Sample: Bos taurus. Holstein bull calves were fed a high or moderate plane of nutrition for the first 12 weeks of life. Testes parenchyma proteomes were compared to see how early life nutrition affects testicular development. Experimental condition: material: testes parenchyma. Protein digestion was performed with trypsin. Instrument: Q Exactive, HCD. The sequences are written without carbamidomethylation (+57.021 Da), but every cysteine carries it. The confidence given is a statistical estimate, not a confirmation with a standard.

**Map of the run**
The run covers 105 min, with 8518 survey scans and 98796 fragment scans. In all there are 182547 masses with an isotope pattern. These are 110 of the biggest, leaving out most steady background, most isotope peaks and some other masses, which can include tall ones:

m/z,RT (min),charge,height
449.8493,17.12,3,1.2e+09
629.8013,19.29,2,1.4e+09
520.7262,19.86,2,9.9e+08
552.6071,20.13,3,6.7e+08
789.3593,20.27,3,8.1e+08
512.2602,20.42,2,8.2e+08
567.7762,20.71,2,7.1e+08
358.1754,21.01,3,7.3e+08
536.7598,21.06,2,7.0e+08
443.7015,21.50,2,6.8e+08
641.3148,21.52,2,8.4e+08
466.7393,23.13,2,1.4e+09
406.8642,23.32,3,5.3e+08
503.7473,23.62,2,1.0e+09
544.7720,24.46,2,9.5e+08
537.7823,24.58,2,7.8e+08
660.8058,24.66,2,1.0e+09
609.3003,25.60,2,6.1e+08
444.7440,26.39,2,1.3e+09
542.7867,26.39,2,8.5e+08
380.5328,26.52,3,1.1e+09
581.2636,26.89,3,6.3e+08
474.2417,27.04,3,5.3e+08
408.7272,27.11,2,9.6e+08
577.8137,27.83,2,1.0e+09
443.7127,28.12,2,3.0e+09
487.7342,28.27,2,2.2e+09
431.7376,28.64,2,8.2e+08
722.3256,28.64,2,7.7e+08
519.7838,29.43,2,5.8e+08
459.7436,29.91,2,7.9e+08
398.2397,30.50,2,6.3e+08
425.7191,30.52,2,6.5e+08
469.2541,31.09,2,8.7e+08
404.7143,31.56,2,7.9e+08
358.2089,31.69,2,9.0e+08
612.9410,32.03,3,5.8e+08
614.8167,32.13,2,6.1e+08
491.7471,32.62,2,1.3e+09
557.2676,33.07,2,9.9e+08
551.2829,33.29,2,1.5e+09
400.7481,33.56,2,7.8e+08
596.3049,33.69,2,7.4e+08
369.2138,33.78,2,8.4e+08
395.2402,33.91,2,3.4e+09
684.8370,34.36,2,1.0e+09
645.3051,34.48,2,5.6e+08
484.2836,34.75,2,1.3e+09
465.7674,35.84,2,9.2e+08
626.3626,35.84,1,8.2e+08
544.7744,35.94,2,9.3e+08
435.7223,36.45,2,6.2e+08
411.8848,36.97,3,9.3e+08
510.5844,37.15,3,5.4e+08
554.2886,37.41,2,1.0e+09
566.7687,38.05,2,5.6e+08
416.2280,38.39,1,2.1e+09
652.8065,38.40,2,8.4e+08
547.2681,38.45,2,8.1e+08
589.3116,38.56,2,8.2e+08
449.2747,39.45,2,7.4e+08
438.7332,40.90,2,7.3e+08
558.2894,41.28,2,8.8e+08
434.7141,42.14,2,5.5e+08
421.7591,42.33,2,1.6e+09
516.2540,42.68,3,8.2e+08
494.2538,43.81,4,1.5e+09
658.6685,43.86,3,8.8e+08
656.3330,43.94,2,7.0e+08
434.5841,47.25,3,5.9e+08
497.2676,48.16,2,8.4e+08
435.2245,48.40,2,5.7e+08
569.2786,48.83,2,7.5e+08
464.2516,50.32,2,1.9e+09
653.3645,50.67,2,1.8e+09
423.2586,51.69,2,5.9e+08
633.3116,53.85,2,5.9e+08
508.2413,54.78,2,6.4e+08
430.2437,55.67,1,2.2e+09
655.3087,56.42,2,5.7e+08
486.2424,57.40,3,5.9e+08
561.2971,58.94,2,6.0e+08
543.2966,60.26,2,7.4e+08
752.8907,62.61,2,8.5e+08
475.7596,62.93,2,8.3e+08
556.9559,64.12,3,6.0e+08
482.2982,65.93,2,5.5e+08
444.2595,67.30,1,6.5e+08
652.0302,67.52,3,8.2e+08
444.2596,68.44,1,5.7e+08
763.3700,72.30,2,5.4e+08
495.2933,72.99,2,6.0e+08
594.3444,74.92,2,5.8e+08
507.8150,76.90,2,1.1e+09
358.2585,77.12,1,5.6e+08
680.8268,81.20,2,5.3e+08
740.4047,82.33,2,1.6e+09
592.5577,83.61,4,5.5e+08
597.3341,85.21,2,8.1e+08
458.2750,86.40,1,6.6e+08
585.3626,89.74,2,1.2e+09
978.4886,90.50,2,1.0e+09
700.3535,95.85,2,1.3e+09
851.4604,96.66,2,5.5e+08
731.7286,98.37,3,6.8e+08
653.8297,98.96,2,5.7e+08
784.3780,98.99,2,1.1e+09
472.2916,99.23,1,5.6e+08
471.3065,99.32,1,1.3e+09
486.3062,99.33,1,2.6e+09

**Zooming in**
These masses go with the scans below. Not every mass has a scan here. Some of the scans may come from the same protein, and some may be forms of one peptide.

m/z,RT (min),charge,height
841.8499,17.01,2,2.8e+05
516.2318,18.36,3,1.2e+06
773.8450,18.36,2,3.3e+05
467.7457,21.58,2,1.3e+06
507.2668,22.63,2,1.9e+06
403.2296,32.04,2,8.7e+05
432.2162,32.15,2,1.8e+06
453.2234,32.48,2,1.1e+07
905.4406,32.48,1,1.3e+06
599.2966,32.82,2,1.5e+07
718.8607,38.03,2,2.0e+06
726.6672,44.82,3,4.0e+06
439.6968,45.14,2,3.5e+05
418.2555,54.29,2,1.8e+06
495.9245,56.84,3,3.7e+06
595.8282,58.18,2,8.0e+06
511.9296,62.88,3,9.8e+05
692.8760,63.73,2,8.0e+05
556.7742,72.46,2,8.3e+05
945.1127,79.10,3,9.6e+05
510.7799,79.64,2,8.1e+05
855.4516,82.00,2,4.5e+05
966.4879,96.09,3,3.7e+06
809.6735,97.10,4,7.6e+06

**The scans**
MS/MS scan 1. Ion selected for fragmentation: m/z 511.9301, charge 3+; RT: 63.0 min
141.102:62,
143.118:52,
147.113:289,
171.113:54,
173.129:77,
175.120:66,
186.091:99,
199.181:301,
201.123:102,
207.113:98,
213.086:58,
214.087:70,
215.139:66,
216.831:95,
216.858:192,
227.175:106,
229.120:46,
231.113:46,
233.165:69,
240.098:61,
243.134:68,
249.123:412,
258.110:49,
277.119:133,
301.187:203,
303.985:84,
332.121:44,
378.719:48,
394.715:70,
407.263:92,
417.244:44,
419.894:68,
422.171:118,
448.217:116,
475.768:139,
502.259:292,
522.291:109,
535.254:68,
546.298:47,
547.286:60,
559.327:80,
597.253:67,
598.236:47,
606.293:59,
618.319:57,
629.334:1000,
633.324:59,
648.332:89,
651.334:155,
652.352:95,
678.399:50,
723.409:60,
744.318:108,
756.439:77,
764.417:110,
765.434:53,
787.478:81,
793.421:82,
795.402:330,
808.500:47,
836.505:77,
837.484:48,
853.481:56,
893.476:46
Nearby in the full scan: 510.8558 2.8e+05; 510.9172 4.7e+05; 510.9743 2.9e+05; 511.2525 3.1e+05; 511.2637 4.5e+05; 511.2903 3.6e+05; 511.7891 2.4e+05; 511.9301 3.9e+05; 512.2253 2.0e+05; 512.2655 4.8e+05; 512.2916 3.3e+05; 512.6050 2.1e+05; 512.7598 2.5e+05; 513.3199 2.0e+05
Interpreted peaks: 147.11 -> y1, 422.17 -> y3, 535.25 -> y4, 606.29 -> y5, 419.89 -> y11+++, 277.12 -> b2, 249.12 -> a2
Assignment: FEPVRGLEAICDK, probable, 85%; else FEPVGRLEAICDK, outside chance, 10%
Two adjacent residues could be the other way round.

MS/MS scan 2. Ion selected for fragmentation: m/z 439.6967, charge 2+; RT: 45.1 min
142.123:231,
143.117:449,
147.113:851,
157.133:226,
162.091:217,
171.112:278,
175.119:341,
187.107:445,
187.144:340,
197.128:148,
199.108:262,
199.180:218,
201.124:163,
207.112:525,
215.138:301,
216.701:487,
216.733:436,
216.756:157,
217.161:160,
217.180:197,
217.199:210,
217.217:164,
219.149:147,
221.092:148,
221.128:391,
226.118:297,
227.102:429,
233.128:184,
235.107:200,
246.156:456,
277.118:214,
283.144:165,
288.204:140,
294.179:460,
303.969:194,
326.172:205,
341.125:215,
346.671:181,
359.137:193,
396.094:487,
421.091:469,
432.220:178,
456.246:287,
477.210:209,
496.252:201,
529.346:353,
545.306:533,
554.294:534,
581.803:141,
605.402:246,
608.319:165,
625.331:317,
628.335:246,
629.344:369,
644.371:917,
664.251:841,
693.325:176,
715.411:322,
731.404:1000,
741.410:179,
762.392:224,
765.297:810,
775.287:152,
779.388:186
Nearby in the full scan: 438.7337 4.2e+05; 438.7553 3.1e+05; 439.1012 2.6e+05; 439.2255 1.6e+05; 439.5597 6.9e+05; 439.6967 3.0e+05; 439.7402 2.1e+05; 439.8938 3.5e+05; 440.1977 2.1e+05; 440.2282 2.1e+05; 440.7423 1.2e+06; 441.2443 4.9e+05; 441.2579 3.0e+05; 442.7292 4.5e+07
Interpreted peaks: nothing assigned
Assignment: no confident match

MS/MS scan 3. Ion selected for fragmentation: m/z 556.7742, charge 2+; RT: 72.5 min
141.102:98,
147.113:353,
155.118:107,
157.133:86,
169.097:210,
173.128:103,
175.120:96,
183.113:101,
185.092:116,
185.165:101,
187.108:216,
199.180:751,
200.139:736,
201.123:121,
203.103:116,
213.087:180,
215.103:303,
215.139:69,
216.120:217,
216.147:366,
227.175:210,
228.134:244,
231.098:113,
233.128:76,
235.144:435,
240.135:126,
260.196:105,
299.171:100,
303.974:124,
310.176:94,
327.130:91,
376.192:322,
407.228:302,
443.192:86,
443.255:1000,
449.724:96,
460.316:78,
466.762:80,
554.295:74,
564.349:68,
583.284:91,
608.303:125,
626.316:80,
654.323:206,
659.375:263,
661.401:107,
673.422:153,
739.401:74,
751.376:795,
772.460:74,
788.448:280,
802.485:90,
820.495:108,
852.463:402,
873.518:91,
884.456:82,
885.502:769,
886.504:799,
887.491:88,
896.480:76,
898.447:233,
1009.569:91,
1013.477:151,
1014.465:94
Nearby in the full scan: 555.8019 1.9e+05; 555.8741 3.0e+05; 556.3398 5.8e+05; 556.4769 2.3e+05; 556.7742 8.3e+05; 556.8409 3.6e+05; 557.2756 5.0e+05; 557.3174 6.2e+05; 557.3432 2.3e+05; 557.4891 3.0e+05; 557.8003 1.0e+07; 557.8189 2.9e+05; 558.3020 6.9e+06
Interpreted peaks: 147.11 -> y1, 310.18 -> y2, 583.28 -> y4, 654.32 -> y5, 751.38 -> y6, 376.19 -> y6++, 898.45 -> y7, 449.72 -> y7++, 1013.48 -> y8, 215.10 -> b2, 187.11 -> a2
Assignment: VDFPASWYK, secure, 99%

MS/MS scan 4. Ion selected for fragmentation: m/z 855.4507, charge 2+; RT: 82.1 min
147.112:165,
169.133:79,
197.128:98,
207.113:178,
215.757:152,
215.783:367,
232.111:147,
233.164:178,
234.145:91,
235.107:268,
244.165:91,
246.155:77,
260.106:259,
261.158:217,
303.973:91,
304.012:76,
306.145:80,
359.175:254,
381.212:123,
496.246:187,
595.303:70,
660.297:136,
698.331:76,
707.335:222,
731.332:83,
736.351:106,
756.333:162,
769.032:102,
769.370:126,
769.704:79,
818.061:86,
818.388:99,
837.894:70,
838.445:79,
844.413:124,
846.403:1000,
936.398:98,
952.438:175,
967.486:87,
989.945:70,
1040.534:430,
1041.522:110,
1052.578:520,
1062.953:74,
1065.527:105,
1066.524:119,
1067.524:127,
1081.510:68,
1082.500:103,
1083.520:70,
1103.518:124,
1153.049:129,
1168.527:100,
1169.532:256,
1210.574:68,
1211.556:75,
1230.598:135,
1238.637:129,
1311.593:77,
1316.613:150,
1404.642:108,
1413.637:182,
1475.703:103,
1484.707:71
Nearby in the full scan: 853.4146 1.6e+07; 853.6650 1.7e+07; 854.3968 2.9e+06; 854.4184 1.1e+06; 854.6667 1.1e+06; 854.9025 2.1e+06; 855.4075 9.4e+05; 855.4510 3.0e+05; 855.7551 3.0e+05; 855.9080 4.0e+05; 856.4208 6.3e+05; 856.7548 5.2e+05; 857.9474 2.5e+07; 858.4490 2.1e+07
Interpreted peaks: 147.11 -> y1, 1052.58 -> y9, 1238.64 -> y11, 260.11 -> b2, 359.18 -> b3, 232.11 -> a2
Assignment: CVVLGEPPPTVVWEK, probable, 90%
Further peaks fit a co-eluting peptide: FNDEHIPESPYVVPVIAPSDDAR (3+), giving 246.16 -> y2, 660.30 -> y6, 731.33 -> y7, 756.33 -> b6, 844.41 -> y8, 1040.53 -> y10

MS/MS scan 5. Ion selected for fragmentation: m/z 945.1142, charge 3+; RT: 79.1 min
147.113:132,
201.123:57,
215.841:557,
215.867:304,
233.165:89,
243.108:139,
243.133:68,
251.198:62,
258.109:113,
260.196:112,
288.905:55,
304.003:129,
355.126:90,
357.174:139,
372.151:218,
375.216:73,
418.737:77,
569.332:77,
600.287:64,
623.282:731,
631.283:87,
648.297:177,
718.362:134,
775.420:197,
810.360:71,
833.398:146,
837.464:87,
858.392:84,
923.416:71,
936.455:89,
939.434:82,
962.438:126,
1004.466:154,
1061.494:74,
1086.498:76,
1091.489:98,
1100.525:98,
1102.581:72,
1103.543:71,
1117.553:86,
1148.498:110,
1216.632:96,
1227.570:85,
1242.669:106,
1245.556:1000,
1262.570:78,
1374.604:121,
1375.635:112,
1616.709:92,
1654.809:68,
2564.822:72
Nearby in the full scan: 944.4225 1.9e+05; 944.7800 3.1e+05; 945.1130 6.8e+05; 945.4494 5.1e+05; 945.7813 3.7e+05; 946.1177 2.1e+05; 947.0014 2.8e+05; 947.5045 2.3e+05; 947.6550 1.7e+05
Interpreted peaks: 147.11 -> y1, 260.20 -> y2, 718.36 -> y6, 833.40 -> y7, 962.44 -> y8, 1091.49 -> y9, 1148.50 -> y10, 1245.56 -> y11, 623.28 -> y11++, 1374.60 -> y12, 1616.71 -> y15, 858.39 -> y16++, 357.17 -> b3, 648.30 -> b5, 1004.47 -> b8, 1117.55 -> b9, 1216.63 -> b10, 1100.53 -> b9-NH3, 201.12 -> a2, 243.11 -> int(QN), 243.13 -> int(EL), 258.11 -> int(QE), 372.15 -> int(DQQ)
Assignment: IDQQYLNELVGGQEPGEEDTQNDLK via the M+1 peak, secure, 99%

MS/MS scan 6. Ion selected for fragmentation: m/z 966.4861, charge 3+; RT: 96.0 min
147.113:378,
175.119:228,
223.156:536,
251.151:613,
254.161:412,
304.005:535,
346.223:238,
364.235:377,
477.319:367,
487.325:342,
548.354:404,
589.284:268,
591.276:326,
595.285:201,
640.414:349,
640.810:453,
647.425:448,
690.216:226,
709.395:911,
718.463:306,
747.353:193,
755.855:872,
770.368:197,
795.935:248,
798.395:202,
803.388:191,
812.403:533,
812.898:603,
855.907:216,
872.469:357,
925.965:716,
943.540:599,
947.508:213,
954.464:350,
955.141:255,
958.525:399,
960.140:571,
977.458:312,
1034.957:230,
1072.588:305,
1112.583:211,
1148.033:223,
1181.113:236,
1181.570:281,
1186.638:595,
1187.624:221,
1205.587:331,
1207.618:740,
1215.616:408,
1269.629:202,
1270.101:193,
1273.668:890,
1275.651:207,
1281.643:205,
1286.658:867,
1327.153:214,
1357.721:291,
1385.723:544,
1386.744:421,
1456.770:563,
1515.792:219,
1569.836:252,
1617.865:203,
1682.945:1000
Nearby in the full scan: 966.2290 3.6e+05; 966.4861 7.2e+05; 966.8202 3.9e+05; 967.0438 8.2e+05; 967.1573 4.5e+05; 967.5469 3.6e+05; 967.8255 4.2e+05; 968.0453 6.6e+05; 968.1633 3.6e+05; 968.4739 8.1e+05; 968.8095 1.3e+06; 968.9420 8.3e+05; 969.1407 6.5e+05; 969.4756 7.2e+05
Interpreted peaks: 147.11 -> y1, 487.33 -> y4, 943.54 -> y8, 1072.59 -> y9, 1186.64 -> y10, 1273.67 -> y11, 1386.74 -> y12, 1515.79 -> y13, 254.16 -> b2, 595.29 -> b5, 591.28 -> b10++, 640.81 -> b11++, 755.86 -> b13++, 812.40 -> b14++, 855.91 -> b15++, 977.46 -> b17++, 1034.96 -> b18++, 1205.59 -> b21++, 747.35 -> b13-NH3++, 803.39 -> b14-H2O++, 960.14 -> prec-H2O+++, 812.90 -> b14++ 13C
Assignment: PRPEDKDDLDVTELSNEDLLDQLVK via the M+1 peak, probable, 90%

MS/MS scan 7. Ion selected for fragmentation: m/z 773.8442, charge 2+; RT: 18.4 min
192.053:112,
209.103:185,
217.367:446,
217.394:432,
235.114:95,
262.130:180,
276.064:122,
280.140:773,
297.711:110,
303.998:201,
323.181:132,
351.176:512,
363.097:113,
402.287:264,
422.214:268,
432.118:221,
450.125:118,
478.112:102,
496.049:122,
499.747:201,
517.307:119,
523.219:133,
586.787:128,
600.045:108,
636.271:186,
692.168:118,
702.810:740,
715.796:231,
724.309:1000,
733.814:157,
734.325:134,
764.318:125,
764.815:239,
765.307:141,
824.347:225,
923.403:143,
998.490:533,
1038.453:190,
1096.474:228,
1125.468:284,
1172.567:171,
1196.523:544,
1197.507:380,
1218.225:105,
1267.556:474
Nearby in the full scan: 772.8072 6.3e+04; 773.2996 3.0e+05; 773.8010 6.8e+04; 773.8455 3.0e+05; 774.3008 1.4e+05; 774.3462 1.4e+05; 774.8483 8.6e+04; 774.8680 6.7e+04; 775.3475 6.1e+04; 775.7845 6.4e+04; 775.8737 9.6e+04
Interpreted peaks: 523.22 -> y4, 824.35 -> y7, 923.40 -> y8, 1038.45 -> y9, 1125.47 -> y10, 1196.52 -> y11, 1267.56 -> y12, 702.81 -> y13++, 280.14 -> b3, 351.18 -> b4, 422.21 -> b5, 636.27 -> b13++, 262.13 -> b3-H2O, 323.18 -> a4, 209.10 -> int(AH)
Assignment: AAHAASDVTEASCEK, secure, 99%

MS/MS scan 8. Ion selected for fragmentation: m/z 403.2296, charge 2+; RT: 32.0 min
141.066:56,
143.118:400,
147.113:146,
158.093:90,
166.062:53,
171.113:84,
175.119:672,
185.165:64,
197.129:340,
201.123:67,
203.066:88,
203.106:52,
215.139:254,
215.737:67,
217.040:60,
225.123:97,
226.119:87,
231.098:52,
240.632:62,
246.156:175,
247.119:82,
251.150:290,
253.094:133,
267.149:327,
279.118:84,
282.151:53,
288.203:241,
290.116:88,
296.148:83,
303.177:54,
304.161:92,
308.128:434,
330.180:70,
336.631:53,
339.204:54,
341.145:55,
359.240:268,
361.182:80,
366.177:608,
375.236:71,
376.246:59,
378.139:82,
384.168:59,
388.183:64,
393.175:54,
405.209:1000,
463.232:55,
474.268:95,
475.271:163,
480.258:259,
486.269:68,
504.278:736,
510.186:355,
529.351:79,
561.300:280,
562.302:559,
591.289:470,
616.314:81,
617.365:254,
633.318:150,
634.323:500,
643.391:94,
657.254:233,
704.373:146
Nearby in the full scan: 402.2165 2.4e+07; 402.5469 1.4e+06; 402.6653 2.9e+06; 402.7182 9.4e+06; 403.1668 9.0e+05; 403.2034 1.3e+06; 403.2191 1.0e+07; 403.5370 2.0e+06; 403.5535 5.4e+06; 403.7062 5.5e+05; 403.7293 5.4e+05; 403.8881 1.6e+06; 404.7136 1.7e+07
Interpreted peaks: nothing assigned
Assignment: none found
Some peaks fit a peptide that may have been co-isolated: IHDPQLVTER (3+), giving 175.12 -> y1, 251.15 -> b2, 304.16 -> y2, 366.18 -> b3, 405.21 -> y3, 463.23 -> b4, 504.28 -> y4, 591.29 -> b5, 617.37 -> y5, 704.37 -> b6

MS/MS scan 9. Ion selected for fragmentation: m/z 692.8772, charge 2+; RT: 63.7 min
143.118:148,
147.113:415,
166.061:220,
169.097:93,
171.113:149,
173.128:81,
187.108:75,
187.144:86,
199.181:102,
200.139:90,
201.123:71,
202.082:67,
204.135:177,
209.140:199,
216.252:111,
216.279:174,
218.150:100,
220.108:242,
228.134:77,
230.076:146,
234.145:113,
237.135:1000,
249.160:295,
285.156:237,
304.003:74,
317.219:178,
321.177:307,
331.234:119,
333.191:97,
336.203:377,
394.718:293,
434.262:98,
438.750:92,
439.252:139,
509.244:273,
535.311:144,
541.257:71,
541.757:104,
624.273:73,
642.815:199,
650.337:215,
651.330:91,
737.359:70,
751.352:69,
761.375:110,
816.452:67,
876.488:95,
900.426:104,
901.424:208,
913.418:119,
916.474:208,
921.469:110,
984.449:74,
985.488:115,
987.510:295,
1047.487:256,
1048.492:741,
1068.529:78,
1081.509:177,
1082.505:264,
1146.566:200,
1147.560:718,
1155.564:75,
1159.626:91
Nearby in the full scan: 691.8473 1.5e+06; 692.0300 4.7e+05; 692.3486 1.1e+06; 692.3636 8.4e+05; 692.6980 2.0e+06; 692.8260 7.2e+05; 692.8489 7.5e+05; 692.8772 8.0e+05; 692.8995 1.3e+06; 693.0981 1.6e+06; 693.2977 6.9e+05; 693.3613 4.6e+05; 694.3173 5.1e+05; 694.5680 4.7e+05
Interpreted peaks: 147.11 -> y1, 204.14 -> y2, 317.22 -> y3, 916.47 -> y9, 987.51 -> y10, 171.11 -> b2, 285.16 -> b3, 1068.53 -> b11, 187.11 -> y2-NH3, 143.12 -> a2
Assignment: GLNLADQEGAVLGK, secure, 99%

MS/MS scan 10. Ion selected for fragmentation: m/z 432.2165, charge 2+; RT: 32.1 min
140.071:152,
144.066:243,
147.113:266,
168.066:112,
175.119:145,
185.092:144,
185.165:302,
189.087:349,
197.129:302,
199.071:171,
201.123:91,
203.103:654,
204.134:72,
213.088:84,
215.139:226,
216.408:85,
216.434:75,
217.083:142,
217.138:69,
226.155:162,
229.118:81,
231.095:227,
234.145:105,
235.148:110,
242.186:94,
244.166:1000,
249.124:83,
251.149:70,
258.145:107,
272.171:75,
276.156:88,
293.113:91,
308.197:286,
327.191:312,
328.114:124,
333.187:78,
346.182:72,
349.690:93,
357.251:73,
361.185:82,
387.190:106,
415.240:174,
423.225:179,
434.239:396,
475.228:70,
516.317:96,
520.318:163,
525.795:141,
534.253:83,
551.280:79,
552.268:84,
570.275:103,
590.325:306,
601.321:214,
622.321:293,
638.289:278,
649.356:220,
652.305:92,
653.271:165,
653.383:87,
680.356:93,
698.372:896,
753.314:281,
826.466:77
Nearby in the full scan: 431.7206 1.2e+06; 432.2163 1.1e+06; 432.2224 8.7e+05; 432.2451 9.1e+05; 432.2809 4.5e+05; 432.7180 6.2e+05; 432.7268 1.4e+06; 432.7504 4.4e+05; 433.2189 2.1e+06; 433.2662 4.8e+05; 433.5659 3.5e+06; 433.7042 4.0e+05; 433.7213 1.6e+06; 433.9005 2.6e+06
Interpreted peaks: nothing assigned
Assignment: unknown

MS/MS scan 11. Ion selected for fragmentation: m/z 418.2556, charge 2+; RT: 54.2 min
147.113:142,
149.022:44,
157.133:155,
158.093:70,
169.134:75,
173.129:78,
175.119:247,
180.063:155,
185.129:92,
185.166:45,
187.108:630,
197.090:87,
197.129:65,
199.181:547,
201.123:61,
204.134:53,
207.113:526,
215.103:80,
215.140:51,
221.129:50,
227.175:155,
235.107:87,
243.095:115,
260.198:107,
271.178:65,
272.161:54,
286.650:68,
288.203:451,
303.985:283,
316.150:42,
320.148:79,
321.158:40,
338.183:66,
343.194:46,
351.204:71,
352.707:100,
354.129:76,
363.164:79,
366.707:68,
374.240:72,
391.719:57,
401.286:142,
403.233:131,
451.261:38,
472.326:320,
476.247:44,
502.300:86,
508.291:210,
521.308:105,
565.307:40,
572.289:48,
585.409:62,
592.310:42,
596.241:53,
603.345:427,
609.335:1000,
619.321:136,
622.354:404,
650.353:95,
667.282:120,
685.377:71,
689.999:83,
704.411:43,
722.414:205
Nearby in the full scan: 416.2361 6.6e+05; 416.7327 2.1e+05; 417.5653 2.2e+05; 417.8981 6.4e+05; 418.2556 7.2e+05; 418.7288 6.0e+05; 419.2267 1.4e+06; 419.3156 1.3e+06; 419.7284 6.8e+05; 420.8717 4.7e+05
Interpreted peaks: 175.12 -> y1, 338.18 -> y2, 451.26 -> y3, 508.29 -> y4, 609.34 -> y5, 722.41 -> y6, 227.18 -> b2, 158.09 -> y1-NH3, 321.16 -> y2-NH3, 592.31 -> y5-NH3, 704.41 -> y6-H2O, 352.71 -> y6-H2O++, 199.18 -> a2, 272.16 -> int(LTG)
Assignment: LLTGLYR, probable, 95%

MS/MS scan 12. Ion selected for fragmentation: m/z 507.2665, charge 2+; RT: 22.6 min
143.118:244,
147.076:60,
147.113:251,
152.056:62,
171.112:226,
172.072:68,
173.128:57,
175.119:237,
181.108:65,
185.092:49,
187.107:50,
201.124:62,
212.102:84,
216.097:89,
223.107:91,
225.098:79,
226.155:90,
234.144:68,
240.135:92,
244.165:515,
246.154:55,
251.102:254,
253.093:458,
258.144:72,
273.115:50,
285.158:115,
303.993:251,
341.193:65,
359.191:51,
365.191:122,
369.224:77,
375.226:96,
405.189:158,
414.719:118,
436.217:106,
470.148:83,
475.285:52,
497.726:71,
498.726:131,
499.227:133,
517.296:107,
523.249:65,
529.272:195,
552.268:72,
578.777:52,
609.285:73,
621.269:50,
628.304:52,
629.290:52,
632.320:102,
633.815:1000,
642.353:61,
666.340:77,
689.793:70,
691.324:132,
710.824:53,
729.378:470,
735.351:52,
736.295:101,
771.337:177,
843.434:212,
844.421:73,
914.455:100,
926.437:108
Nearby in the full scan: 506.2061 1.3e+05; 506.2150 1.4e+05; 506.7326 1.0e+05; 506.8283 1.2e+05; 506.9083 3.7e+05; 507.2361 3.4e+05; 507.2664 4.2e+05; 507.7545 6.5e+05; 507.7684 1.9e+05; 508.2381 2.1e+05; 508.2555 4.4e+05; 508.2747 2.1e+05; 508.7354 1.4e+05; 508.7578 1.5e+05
Interpreted peaks: 147.11 -> y1, 375.23 -> y3, 517.30 -> y5, 632.32 -> y6, 729.38 -> y7, 365.19 -> y7++, 843.43 -> y8, 914.46 -> y9, 171.11 -> b2, 285.16 -> b3, 258.14 -> y2-H2O, 143.12 -> a2
Assignment: VANPDAAVEK, secure, 99%

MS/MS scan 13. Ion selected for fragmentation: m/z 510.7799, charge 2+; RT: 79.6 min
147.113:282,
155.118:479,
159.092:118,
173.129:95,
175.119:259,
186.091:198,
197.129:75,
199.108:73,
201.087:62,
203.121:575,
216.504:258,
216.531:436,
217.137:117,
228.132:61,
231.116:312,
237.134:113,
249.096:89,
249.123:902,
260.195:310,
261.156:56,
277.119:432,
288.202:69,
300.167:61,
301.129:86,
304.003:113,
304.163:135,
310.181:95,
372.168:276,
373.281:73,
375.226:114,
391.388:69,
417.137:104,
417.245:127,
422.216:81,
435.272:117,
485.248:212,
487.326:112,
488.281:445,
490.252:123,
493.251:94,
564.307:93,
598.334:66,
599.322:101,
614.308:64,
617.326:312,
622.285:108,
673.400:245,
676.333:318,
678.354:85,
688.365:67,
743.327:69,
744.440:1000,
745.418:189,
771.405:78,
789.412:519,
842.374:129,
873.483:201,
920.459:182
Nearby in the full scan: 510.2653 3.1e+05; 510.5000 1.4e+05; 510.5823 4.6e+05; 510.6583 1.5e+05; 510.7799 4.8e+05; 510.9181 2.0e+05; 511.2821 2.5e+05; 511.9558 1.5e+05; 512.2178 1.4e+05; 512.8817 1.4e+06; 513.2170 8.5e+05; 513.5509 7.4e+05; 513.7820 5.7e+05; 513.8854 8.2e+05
Interpreted peaks: 147.11 -> y1, 260.20 -> y2, 373.28 -> y3, 487.33 -> y4, 673.40 -> y5, 744.44 -> y6, 873.48 -> y7, 277.12 -> b2, 249.12 -> a2, 372.17 -> int(AWN), 485.25 -> int(AWNI), 159.09 -> imm(W)
Assignment: FEAWNIIK, secure, 99%
Further peaks fit a co-eluting peptide: VGGHAAEYGAEALER (3+), giving 175.12 -> y1, 304.16 -> y2, 417.25 -> y3, 422.22 -> b5, 488.28 -> y4, 493.25 -> b6, 617.33 -> y5, 688.37 -> y6, 842.37 -> b9

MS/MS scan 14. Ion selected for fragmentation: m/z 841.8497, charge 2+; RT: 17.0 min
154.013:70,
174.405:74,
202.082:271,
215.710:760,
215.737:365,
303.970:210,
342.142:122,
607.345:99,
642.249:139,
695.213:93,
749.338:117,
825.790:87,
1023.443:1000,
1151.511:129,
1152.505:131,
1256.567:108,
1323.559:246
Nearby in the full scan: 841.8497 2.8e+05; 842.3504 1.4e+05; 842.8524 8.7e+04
Interpreted peaks: 1023.44 -> y10, 1151.51 -> y12, 1323.56 -> y14, 202.08 -> b2, 342.14 -> b4-H2O, 642.25 -> b8-H2O, 1152.51 -> y12 13C
Assignment: NSSAGDGAPSSACASESK, uncertain, 60%

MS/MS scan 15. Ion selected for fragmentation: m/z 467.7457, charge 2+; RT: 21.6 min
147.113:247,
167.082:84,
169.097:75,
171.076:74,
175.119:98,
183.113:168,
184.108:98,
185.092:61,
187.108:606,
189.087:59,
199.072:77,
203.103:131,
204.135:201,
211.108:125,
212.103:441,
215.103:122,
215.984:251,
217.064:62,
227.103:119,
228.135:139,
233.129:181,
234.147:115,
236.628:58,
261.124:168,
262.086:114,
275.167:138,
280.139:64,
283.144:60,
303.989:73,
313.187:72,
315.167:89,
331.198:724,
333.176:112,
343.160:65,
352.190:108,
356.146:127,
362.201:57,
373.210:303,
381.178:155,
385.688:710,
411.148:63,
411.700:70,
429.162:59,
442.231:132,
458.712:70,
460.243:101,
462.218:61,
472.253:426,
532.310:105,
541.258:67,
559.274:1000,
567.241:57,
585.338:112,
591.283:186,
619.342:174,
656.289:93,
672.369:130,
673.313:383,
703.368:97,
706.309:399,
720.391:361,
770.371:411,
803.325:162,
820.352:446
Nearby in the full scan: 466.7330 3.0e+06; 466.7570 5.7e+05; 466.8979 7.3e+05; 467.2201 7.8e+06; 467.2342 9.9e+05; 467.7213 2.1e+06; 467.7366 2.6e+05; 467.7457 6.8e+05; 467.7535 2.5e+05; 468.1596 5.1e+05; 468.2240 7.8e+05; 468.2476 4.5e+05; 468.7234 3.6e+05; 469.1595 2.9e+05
Interpreted peaks: 147.11 -> y1, 234.15 -> y2, 362.20 -> y3, 532.31 -> y5, 619.34 -> y6, 720.39 -> y7, 215.10 -> b2, 703.37 -> y7-NH3, 770.37 -> b8-H2O, 187.11 -> a2, 315.17 -> int(VQS)
Assignment: DVTSAVQSK, secure, 99%
Further peaks fit a co-eluting peptide: YPNPEEGK (2+), giving 204.14 -> y2, 261.12 -> b2, 333.18 -> y3, 462.22 -> y4, 559.27 -> y5, 673.31 -> y6

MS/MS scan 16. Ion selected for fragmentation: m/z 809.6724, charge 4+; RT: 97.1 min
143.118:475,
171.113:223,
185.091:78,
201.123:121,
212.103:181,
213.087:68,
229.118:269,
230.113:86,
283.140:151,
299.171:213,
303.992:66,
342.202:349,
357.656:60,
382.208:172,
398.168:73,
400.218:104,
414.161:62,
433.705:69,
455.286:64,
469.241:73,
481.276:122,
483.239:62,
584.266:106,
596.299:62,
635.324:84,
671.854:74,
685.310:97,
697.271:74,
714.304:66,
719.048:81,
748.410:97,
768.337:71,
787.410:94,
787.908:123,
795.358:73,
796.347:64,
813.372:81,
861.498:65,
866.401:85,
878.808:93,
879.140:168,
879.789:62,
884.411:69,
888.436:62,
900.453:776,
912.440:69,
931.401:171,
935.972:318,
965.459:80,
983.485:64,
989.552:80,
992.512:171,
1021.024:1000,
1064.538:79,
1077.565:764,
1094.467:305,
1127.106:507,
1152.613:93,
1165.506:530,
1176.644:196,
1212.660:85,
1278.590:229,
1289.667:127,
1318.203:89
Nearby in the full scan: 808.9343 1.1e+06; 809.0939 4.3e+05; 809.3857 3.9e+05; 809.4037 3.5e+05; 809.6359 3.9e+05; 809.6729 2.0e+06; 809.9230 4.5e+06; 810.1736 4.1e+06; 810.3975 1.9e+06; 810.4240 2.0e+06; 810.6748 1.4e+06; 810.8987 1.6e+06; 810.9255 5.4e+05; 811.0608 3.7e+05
Interpreted peaks: 635.32 -> y5, 748.41 -> y6, 861.50 -> y7, 989.55 -> y8, 1152.61 -> y9, 1289.67 -> y10, 787.41 -> y12++, 935.97 -> y15++, 992.51 -> y16++, 1021.02 -> y17++, 1077.57 -> y18++, 1127.11 -> y19++, 1176.64 -> y20++, 878.81 -> y23+++, 171.11 -> b2, 299.17 -> b3, 400.22 -> b4, 813.37 -> b8, 884.41 -> b9, 983.49 -> b10, 382.21 -> b4-H2O, 469.24 -> b5-H2O, 584.27 -> b6-H2O, 795.36 -> b8-H2O, 796.35 -> b8-NH3, 866.40 -> b9-H2O, 965.46 -> b10-H2O, 1064.54 -> b11-H2O, 143.12 -> a2, 185.09 -> int(DP-CO), 212.10 -> int(PN), 213.09 -> int(DP), 230.11 -> int(QT), 283.14 -> int(PNA), 398.17 -> int(DPNA), 414.16 -> int(SDPN), 481.28 -> int(PNAVV), 787.91 -> y12++ 13C, 879.14 -> y23+++ 13C
Assignment: GIQTSDPNAVVIGLAPEHFHYQILNQAFR, secure, 99%
Further peaks fit a co-eluting peptide: DLLIAYYDVDYEK (2+), giving 229.12 -> b2, 342.20 -> b3, 455.29 -> b4, 768.34 -> y6, 931.40 -> y7, 1094.47 -> y8, 1165.51 -> y9, 1278.59 -> y10

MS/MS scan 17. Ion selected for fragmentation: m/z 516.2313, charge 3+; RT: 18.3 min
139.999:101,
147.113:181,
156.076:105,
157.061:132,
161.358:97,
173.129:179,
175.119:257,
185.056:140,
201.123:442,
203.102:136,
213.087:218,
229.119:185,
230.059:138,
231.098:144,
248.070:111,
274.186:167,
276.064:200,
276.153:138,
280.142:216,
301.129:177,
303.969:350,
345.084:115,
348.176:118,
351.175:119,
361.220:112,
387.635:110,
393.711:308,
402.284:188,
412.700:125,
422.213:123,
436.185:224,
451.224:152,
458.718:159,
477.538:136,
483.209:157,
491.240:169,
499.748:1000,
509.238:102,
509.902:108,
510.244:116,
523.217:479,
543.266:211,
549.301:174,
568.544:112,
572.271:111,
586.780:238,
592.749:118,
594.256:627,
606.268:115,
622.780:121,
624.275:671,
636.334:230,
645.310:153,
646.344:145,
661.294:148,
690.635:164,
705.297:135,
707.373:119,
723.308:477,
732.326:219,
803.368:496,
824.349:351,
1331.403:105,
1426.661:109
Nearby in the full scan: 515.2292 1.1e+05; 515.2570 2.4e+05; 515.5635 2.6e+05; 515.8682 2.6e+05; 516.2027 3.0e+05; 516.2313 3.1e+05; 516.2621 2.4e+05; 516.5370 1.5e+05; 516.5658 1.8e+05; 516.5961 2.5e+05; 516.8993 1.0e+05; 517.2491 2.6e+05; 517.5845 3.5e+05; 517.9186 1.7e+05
Same neutral mass as scan 7, at another charge and at about the same time. The peaks in common include that scan's b3, b4, b5, y4 and y7.
Interpreted peaks: 147.11 -> y1, 276.15 -> y2, 436.19 -> y3, 523.22 -> y4, 594.26 -> y5, 723.31 -> y6, 824.35 -> y7, 280.14 -> b3, 351.18 -> b4, 422.21 -> b5, 509.24 -> b6, 624.28 -> b7, 412.70 -> b9++, 705.30 -> y6-H2O, 491.24 -> b6-H2O, 606.27 -> b7-H2O
Assignment: AAHAASDVTEASCEK, secure, 99%

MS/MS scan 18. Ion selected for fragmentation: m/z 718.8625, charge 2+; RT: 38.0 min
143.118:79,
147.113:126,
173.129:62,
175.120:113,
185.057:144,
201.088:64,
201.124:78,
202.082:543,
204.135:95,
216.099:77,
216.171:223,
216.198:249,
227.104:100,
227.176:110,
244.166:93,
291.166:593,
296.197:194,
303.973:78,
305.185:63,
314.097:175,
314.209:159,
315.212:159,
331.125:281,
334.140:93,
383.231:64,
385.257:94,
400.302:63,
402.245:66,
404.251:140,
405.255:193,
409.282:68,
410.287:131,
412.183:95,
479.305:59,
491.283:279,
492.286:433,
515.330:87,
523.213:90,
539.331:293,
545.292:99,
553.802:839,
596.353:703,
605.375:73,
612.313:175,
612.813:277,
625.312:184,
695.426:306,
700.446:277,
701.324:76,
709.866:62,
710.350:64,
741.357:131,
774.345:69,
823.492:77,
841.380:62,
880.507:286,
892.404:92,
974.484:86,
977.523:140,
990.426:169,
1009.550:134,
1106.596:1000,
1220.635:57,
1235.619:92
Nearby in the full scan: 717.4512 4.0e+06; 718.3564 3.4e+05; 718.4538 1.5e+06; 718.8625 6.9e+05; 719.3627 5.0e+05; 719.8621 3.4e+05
Interpreted peaks: 175.12 -> y1, 385.26 -> y3, 539.33 -> y5, 596.35 -> y6, 695.43 -> y7, 823.49 -> y8, 880.51 -> y9, 1009.55 -> y10, 1106.60 -> y11, 553.80 -> y11++, 1235.62 -> y12, 202.08 -> b2, 331.13 -> b3, 841.38 -> b8, 545.29 -> y11-NH3++, 185.06 -> b2-NH3, 314.10 -> b3-NH3, 709.87 -> prec-H2O++, 710.35 -> prec-NH3++, 227.10 -> int(EP), 412.18 -> int(PEGQ)
Assignment: SNEPEGQVGPGPLR, secure, 99%

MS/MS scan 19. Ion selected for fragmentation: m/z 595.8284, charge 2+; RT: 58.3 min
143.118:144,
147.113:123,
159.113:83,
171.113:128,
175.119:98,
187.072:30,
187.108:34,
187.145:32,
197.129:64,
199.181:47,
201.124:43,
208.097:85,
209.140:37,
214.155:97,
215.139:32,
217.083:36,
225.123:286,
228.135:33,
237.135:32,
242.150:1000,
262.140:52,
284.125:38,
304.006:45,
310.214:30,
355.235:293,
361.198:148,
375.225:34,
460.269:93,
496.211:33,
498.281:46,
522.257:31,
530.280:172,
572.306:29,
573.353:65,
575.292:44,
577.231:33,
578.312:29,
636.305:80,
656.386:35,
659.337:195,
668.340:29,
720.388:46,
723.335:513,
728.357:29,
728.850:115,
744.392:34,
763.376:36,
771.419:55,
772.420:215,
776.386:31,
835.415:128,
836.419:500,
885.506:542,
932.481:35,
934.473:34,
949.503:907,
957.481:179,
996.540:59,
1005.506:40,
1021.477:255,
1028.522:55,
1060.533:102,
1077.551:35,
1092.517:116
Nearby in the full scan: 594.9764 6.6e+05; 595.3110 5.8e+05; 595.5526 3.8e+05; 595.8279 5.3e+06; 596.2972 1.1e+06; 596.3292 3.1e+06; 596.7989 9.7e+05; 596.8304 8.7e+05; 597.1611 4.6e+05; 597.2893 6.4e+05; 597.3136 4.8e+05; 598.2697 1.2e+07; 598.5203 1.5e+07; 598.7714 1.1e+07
Interpreted peaks: 147.11 -> y1, 262.14 -> y2, 375.23 -> y3, 522.26 -> y4, 636.31 -> y5, 723.34 -> y6, 836.42 -> y7, 949.50 -> y8, 242.15 -> b2, 355.24 -> b3, 572.31 -> y5-CH4SO, 659.34 -> y6-CH4SO, 772.42 -> y7-CH4SO, 885.51 -> y8-CH4SO, 932.48 -> y8-NH3, 1060.53 -> y9-NH3, 530.28 -> y9-H2O++, 225.12 -> b2-NH3, 214.16 -> a2, 201.12 -> int(IS)
Assignment: IQLISNM[+15.9949]LDK, secure, 99%
Further peaks fit a co-eluting peptide: VAGEDM[+15.9949]LVWR (2+), giving 171.11 -> b2, 175.12 -> y1, 228.14 -> b3, 361.20 -> y2, 460.27 -> y3, 573.35 -> y4, 720.39 -> y5, 835.42 -> y6, 1021.48 -> y8, 1092.52 -> y9

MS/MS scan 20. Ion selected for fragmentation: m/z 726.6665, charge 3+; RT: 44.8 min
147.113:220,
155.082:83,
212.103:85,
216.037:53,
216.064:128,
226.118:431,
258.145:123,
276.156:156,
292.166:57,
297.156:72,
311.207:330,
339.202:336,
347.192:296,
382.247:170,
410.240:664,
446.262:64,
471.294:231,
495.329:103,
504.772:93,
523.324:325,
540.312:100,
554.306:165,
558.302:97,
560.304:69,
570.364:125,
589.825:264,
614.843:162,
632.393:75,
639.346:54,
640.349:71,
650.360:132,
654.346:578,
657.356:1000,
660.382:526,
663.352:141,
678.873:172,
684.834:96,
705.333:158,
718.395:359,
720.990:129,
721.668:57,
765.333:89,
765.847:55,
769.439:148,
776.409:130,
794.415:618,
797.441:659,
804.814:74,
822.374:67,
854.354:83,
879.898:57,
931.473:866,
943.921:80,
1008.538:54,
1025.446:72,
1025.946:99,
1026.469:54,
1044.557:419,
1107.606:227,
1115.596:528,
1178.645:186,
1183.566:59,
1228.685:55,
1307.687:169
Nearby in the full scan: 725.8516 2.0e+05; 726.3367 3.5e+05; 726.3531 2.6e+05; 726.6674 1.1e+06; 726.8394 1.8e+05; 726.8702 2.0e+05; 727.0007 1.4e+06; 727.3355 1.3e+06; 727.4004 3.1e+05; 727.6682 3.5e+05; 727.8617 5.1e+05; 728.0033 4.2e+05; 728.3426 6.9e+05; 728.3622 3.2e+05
Interpreted peaks: nothing assigned
Assignment: no reliable match

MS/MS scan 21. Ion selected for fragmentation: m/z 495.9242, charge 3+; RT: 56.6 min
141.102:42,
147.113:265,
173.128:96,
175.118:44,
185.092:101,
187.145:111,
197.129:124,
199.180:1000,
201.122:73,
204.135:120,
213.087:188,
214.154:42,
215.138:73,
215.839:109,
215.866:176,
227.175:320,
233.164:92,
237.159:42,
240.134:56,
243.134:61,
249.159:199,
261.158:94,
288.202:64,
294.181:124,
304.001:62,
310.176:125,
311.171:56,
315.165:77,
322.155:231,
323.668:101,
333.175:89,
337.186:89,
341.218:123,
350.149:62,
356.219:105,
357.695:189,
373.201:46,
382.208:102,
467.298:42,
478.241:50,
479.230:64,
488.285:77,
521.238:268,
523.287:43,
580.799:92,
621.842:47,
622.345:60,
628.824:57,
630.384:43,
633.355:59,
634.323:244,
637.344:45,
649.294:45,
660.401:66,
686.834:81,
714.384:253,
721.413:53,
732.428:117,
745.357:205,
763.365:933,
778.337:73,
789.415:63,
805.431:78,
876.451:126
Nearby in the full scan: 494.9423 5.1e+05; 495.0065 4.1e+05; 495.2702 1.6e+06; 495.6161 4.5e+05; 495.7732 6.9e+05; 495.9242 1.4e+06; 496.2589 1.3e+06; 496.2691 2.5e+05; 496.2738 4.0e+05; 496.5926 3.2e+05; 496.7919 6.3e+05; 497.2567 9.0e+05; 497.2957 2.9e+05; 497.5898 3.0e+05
Interpreted peaks: nothing assigned
Assignment: none found
Some peaks fit a peptide that may have been co-isolated: LIELGMEGK (2+), giving 147.11 -> y1, 204.14 -> y2, 227.18 -> b2, 333.18 -> y3, 356.22 -> b3, 521.24 -> y5, 634.32 -> y6, 763.37 -> y7, 876.45 -> y8

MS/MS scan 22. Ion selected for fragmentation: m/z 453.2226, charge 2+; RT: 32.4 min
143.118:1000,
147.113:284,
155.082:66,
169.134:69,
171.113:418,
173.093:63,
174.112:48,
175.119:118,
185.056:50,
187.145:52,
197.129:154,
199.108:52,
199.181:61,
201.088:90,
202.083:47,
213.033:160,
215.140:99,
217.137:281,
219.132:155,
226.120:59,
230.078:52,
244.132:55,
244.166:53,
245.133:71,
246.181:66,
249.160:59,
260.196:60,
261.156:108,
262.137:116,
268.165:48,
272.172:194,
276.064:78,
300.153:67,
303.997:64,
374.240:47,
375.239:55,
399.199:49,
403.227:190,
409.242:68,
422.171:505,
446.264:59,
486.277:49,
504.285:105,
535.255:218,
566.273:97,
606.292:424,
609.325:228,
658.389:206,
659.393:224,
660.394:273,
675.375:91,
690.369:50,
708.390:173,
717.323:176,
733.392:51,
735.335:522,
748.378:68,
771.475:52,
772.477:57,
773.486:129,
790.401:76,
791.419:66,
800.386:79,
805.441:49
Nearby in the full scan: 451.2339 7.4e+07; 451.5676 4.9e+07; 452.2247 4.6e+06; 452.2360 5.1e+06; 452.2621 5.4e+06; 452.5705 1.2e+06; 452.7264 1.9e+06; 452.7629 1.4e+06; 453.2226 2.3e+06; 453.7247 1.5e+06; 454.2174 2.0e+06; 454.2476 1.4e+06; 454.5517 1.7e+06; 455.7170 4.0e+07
Against scan 1, this peptide measures about 628.34 Da lighter. Recurring here: that scan's y1, y3, y4 and y5.
Interpreted peaks: 147.11 -> y1, 262.14 -> y2, 422.17 -> y3, 535.26 -> y4, 606.29 -> y5, 735.34 -> y6, 171.11 -> b2, 300.15 -> b3, 244.13 -> y2-H2O, 717.32 -> y6-H2O, 143.12 -> a2, 173.09 -> int(EA-CO), 201.09 -> int(EA), 276.06 -> int(CD)
Assignment: GLEAICDK, secure, 99%

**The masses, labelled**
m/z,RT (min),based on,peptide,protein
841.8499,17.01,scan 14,NSSAGDGAPSSACASESK (uncertain),"PRRC2B, if the peptide is right"
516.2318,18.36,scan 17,AAHAASDVTEASCEK,PRRC2B
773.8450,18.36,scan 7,AAHAASDVTEASCEK,PRRC2B
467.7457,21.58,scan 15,DVTSAVQSK,NCOA6
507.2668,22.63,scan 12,VANPDAAVEK,PRRC2B
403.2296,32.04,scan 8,not assigned,-
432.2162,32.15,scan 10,not assigned,-
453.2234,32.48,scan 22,GLEAICDK,DHCR24
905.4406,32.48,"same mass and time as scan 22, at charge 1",GLEAICDK,DHCR24
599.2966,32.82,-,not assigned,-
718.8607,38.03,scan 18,SNEPEGQVGPGPLR,OBSL1
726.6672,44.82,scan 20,not assigned,-
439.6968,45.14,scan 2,not assigned,-
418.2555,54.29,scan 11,LLTGLYR,Signal recognition particle receptor subunit beta (A0AAA9TYX6)
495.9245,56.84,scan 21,not assigned,-
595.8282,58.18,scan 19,IQLISNM[+15.9949]LDK,PGK1
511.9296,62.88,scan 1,FEPVRGLEAICDK,DHCR24
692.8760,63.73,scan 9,GLNLADQEGAVLGK,SUGP2
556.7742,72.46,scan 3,VDFPASWYK,OBSL1
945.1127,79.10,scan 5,IDQQYLNELVGGQEPGEEDTQNDLK via the M+1 peak,PRPF18
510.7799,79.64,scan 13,FEAWNIIK,IL16
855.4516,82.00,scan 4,CVVLGEPPPTVVWEK,OBSL1
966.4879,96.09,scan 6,PRPEDKDDLDVTELSNEDLLDQLVK via the M+1 peak,-
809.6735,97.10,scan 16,GIQTSDPNAVVIGLAPEHFHYQILNQAFR,HDHD2

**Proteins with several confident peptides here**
- Scans 1 and 22: 2 peptides of Delta(24)-sterol reductase (DHCR24, A0A3Q1M7E0). These scans cover residues 242-254 of its 555 residues.
- Scans 3, 4 and 18: 3 peptides of Obscurin-like protein 1 (OBSL1, E1BNH9). These scans cover residues 33-47, 656-669 and 743-751 of its 1901 residues.
- Scans 7, 12 and 17: 2 peptides of Proline rich coiled-coil 2B (PRRC2B, A0AAA9RT60). These scans cover residues 880-889 and 1489-1503 of its 2227 residues. Scan 14 may belong here too.